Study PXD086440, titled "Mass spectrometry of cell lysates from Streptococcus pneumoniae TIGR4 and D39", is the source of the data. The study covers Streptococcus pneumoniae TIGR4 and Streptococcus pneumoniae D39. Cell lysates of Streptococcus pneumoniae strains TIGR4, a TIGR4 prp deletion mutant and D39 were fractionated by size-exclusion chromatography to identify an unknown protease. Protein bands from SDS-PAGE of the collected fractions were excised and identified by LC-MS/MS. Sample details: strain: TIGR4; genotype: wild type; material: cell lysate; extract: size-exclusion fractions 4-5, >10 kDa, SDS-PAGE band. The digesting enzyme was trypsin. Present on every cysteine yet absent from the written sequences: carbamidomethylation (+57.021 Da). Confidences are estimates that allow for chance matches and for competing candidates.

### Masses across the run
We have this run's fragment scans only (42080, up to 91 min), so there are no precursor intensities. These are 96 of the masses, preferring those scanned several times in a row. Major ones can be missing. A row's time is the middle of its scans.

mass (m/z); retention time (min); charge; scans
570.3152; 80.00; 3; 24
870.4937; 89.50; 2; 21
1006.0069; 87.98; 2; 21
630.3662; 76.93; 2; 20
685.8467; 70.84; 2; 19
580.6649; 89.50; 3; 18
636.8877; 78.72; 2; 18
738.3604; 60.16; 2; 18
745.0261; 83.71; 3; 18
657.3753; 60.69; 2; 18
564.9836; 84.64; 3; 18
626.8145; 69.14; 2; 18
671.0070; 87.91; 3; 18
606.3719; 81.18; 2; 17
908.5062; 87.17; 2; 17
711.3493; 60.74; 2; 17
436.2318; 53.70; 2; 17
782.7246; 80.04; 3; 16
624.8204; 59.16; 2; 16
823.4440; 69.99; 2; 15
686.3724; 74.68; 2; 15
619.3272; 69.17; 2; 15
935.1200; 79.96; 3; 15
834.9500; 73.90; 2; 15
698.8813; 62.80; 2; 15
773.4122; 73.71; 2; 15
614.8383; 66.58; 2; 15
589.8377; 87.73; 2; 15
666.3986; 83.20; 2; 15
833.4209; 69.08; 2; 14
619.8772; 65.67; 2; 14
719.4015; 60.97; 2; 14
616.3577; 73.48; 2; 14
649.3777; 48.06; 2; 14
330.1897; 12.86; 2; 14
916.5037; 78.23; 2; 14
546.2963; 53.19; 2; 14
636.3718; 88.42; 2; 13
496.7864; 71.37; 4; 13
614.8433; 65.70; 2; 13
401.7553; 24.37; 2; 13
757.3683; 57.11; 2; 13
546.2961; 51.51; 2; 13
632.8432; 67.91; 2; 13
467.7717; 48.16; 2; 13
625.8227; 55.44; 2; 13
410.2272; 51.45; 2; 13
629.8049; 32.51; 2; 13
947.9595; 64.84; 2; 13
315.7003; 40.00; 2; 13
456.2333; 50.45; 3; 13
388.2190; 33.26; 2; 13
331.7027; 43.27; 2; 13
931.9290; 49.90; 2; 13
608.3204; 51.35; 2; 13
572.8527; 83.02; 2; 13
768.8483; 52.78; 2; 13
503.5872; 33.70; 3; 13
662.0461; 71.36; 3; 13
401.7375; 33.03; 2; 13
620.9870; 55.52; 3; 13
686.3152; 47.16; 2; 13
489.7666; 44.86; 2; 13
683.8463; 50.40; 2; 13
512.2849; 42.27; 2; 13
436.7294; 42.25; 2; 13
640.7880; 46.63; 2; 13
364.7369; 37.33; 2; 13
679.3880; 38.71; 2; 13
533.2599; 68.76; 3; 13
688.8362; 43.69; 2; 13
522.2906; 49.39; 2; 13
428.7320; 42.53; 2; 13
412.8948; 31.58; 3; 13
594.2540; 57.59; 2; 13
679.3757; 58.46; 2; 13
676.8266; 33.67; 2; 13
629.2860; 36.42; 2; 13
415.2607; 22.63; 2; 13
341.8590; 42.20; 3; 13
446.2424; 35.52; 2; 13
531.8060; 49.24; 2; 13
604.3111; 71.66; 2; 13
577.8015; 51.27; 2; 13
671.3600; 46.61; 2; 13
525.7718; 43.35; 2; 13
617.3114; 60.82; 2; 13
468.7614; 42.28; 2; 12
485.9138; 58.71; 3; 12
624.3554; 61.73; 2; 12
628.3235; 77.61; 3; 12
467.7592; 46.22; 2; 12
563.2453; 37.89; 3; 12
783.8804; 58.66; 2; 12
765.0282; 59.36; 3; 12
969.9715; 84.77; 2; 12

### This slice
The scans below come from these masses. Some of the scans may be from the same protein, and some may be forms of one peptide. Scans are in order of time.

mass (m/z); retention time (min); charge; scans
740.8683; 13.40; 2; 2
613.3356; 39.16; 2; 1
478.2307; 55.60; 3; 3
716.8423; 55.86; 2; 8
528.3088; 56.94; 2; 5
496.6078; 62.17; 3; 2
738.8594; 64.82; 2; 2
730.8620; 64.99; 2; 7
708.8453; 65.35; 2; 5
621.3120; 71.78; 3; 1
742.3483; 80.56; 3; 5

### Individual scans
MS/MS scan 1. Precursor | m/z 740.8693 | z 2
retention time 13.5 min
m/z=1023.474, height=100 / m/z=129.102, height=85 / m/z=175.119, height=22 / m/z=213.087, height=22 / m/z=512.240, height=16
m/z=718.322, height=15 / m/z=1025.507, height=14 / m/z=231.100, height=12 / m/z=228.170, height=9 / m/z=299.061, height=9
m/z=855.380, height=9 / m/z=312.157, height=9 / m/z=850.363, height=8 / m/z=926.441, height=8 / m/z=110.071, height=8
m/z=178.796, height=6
Peak assignments: 175.119 (y1 +R) | 718.322 (y6) | 855.380 (y7 +H) | 926.441 (y8 +A) | 1023.474 (y9 +P) | 512.240 (y9(2+)) | 231.100 (b2 +ET) | 213.087 (b2-H2O) | 312.157 (b3-H2O) | 228.170 (internal VK) | 110.071 (imm(H))
Likeliest peptide: ETVKPAHSHGFDR
Chance of being right: 99%

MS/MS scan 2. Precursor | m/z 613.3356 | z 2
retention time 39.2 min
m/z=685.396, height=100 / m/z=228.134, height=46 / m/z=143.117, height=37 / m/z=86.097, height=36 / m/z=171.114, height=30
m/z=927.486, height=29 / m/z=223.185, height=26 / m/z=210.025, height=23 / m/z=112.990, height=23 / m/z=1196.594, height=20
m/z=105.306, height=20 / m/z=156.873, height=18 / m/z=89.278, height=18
Peak assignments: 685.396 (y6) | 927.486 (y9 +GGQ) | 171.114 (b2 +GL) | 228.134 (b3 +G) | 143.117 (a2) | 86.097 (imm(L/I))
Likeliest peptide: GLGAGGQPEVGRK
Chance of being right: 90%

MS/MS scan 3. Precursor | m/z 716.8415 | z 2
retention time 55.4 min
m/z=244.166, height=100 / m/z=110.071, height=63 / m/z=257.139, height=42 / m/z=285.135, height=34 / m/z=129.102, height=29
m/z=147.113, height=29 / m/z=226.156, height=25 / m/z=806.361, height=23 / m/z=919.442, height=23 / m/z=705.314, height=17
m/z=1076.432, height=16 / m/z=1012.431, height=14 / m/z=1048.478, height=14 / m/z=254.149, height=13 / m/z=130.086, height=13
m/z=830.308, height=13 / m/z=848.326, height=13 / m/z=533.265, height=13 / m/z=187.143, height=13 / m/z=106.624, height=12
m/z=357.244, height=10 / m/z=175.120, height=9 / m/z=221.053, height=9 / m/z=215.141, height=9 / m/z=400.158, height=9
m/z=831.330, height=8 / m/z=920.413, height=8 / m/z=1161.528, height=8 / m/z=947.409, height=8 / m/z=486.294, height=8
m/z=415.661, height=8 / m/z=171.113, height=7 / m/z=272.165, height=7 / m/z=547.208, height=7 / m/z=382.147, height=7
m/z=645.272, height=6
Peak assignments: 147.113 (y1 +K) | 244.166 (y2 +P) | 357.244 (y3 +L) | 486.294 (y4 +E) | 285.135 (b2 +HF) | 400.158 (b3 +D) | 547.208 (b4 +M(+15.99)) | 848.326 (b7 +AET) | 947.409 (b8 +V) | 1076.432 (b9 +E) | 129.102 (y1-H2O) | 130.086 (y1-NH3) | 226.156 (y2-H2O) | 382.147 (b3-H2O) | 830.308 (b7-H2O) | 415.661 (b7-H2O(2+)) | 257.139 (a2) | 110.071 (imm(H))
Likeliest peptide: HFDM(+15.99)AETVELPK
Chance of being right: 99%

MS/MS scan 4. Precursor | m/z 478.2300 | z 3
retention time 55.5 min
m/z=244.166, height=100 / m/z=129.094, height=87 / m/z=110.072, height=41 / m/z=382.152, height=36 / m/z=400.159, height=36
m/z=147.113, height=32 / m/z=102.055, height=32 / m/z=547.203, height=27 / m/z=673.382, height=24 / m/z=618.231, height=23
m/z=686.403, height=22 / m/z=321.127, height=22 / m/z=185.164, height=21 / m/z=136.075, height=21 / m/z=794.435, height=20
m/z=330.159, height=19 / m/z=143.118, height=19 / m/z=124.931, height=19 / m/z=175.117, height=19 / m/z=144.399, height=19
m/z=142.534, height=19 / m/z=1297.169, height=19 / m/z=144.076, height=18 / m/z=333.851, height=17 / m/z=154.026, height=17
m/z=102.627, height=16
Same neutral mass as scan 3, at another charge and at about the same time. Shared peaks include that scan's b3, b4, y1 and y2.
Peak assignments: 147.113 (y1 +K) | 244.166 (y2 +P) | 686.403 (y6) | 400.159 (b3 +HFD) | 547.203 (b4 +M(+15.99)) | 618.231 (b5 +A) | 382.152 (b3-H2O) | 102.055 (imm(E)) | 110.072 (imm(H))
Likeliest peptide: HFDM(+15.99)AETVELPK
Chance of being right: 99%

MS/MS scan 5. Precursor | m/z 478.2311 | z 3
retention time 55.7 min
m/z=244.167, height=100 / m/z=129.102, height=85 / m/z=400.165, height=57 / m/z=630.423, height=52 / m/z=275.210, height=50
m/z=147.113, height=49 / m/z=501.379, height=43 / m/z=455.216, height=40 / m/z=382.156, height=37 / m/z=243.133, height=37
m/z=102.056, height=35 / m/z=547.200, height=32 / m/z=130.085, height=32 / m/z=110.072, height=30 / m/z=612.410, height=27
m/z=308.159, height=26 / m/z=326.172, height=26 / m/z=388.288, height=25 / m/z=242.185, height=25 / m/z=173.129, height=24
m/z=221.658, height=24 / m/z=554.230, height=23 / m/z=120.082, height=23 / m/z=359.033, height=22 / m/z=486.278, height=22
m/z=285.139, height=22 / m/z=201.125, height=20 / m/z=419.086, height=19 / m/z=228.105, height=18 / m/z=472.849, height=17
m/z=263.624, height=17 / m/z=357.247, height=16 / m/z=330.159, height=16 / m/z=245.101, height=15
Same neutral mass as scan 3, in a different charge state and at about the same time. The peaks in common include that scan's b2, b3, b4, y1, y2 and y3.
Peak assignments: 147.113 (y1 +K) | 244.167 (y2 +P) | 357.247 (y3 +L) | 285.139 (b2 +HF) | 400.165 (b3 +D) | 547.200 (b4 +M(+15.99)) | 129.102 (y1-H2O) | 130.085 (y1-NH3) | 382.156 (b3-H2O) | 102.056 (imm(E)) | 110.072 (imm(H)) | 120.082 (imm(F))
Likeliest peptide: HFDM(+15.99)AETVELPK
Chance of being right: 99%

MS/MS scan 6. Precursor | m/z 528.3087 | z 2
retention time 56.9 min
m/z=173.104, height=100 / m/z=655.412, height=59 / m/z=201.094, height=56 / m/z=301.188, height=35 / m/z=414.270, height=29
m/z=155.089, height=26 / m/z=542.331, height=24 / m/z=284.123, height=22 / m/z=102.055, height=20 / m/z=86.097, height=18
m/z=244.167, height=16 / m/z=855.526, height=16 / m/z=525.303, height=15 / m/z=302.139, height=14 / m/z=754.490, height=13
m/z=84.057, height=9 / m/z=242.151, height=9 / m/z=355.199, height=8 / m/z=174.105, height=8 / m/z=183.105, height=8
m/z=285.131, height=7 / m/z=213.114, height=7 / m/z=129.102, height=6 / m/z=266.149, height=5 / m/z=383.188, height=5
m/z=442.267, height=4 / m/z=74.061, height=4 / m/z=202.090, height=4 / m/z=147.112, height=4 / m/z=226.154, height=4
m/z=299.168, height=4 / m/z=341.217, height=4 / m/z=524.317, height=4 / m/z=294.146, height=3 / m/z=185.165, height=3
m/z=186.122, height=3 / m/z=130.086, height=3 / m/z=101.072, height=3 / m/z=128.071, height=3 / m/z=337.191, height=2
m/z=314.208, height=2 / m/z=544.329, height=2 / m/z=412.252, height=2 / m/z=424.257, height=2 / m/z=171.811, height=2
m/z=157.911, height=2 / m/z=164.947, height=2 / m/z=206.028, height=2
Peak assignments: 147.112 (y1 +K) | 244.167 (y2 +P) | 301.188 (y3 +G) | 414.270 (y4 +L) | 542.331 (y5 +Q) | 655.412 (y6 +I) | 754.490 (y7 +V) | 855.526 (y8 +T) | 302.139 (b3 +AET) | 129.102 (y1-H2O) | 130.086 (y1-NH3) | 226.154 (y2-H2O) | 525.303 (y5-NH3) | 284.123 (b3-H2O) | 383.188 (b4-H2O) | 242.151 (internal IQ) | 314.208 (internal TVI) | 341.217 (internal VIQ) | 442.267 (internal TVIQ) | 74.061 (imm(T)) | 86.097 (imm(L/I)) | 101.072 (imm(Q)) | 102.055 (imm(E))
Likeliest peptide: AETVIQLGPK
Chance of being right: 99%

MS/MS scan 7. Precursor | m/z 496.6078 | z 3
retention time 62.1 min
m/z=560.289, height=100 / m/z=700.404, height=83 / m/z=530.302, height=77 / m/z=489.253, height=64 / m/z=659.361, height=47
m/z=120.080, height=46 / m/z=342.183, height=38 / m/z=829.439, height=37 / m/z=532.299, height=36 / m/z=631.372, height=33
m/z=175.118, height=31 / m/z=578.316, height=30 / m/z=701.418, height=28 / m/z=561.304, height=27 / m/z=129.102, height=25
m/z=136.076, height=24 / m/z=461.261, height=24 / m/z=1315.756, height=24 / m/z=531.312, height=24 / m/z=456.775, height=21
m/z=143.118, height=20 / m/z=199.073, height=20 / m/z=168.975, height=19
Peak assignments: 175.118 (y1 +R) | 530.302 (y4 +NQL) | 700.404 (y6 +GI) | 829.439 (y7 +E) | 342.183 (b3 +RGQ) | 489.253 (b4 +F) | 560.289 (b5 +A) | 659.361 (b6 +V) | 461.261 (a4) | 532.299 (a5) | 120.080 (imm(F))
Likeliest peptide: RGQFAVEGINQLR
Chance of being right: 99%

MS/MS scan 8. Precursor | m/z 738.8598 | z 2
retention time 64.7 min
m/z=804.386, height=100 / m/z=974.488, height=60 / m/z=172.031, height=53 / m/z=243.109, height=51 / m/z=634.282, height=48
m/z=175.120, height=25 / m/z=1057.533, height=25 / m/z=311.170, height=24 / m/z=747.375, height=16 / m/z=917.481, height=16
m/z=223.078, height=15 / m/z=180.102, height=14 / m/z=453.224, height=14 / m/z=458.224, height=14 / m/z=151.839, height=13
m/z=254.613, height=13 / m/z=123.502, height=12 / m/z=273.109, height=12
Peak assignments: 175.120 (y1 +R) | 634.282 (y6) | 747.375 (y7 +I) | 804.386 (y8 +G) | 917.481 (y9 +I) | 974.488 (y10 +G) | 243.109 (b3 +GNA) | 1057.533 (y11-CH4SO)
Likeliest peptide: GNALM(+15.99)GIGIGSGEER
Chance of being right: 99%

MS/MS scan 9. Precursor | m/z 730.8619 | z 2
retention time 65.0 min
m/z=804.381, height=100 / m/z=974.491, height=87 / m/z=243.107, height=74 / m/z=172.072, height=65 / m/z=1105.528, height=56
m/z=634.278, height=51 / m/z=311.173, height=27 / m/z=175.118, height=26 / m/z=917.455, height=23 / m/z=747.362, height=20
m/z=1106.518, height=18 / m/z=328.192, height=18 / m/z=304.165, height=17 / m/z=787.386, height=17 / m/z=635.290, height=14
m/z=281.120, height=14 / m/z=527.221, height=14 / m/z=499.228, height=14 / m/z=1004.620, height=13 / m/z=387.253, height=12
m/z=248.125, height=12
Compared with scan 8, the neutral mass is about 16.00 Da lighter. The peaks in common include that scan's b3, y1, y6, y7, y8 and y10.
Peak assignments: 175.118 (y1 +R) | 304.165 (y2 +E) | 634.278 (y6) | 747.362 (y7 +I) | 804.381 (y8 +G) | 917.455 (y9 +I) | 974.491 (y10 +G) | 1105.528 (y11 +M) | 172.072 (b2 +GN) | 243.107 (b3 +A) | 527.221 (b6-NH3)
Likeliest peptide: GNALMGIGIGSGEER
Chance of being right: 99%

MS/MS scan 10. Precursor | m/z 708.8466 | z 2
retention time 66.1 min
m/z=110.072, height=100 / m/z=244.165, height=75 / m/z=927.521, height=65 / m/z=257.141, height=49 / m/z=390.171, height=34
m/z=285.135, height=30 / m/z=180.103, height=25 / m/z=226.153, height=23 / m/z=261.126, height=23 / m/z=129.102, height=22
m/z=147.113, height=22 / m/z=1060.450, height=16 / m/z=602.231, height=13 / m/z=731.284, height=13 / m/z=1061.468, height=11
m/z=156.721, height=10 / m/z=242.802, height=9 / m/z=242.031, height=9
Compared with scan 4, the neutral mass is about 15.99 Da lighter. Shared peaks include scan 4's y1 and y2. Shifted by that mass: that scan's b5 to 602.231.
Peak assignments: 147.113 (y1 +K) | 244.165 (y2 +P) | 285.135 (b2 +HF) | 602.231 (b5 +DMA) | 731.284 (b6 +E) | 1060.450 (b9 +TVE) | 129.102 (y1-H2O) | 257.141 (a2) | 110.072 (imm(H))
Likeliest peptide: HFDMAETVELPK
Chance of being right: 99%

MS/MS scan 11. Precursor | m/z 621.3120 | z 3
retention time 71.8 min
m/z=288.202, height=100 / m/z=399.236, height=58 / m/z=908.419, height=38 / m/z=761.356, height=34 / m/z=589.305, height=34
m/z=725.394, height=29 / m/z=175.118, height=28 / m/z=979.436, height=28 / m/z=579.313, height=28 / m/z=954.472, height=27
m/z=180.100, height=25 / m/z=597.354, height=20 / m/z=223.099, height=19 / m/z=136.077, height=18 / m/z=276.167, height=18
Peak assignments: 175.118 (y1 +R) | 288.202 (y2 +L) | 589.305 (y4 +WD) | 761.356 (y6 +GD) | 908.419 (y7 +F) | 399.236 (b3 +RLE) | 725.394 (b6 +PTQ) | 579.313 (b5-H2O)
Likeliest peptide: RLEPTQASAFGDWDLR
Chance of being right: 90%

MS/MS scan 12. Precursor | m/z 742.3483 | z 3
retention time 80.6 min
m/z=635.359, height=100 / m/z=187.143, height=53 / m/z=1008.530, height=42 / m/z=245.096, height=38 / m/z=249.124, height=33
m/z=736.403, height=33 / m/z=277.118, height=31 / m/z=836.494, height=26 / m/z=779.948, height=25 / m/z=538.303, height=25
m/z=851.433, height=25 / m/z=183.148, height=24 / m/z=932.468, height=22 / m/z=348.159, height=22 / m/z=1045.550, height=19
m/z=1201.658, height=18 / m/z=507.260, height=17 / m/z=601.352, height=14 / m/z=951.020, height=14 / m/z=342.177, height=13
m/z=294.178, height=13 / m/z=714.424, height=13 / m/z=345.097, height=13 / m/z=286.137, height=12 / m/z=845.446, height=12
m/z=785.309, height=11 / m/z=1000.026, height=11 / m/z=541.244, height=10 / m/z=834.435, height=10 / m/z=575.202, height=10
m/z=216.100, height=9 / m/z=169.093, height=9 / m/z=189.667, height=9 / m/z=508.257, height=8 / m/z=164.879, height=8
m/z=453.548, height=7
Peak assignments: 294.178 (y2 +FK) | 538.303 (y4 +PF) | 635.359 (y5 +P) | 736.403 (y6 +T) | 851.433 (y7 +D) | 277.118 (b2 +FE) | 348.159 (b3 +A) | 249.124 (a2)
Likeliest peptide: FEAPISQDEDELDTPPFFK
Chance of being right: 90%

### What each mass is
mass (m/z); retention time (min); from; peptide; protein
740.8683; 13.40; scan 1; ETVKPAHSHGFDR; ftsZ
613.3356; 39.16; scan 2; GLGAGGQPEVGRK; ftsZ
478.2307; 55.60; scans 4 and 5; HFDM(+15.99)AETVELPK; ftsZ
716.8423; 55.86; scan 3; HFDM(+15.99)AETVELPK; ftsZ
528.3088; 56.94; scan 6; AETVIQLGPK; ftsZ
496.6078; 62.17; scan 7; RGQFAVEGINQLR; ftsZ
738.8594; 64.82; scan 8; GNALM(+15.99)GIGIGSGEER; ftsZ
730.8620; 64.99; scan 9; GNALMGIGIGSGEER; ftsZ
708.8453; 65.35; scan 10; HFDMAETVELPK; ftsZ
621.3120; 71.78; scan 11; RLEPTQASAFGDWDLR; ftsZ
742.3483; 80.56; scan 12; FEAPISQDEDELDTPPFFK; ftsZ

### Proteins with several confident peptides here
- Scans 1, 2, 3, 4, 5, 6, 7, 8, 9, 10, 11 and 12: 8 peptides of Cell division protein FtsZ (ftsZ, A0A0H2ZNE0). These scans cover residues 56-65, 69-81, 144-156, 223-237, 337-361, 366-381 and 399-417 of its 419 residues.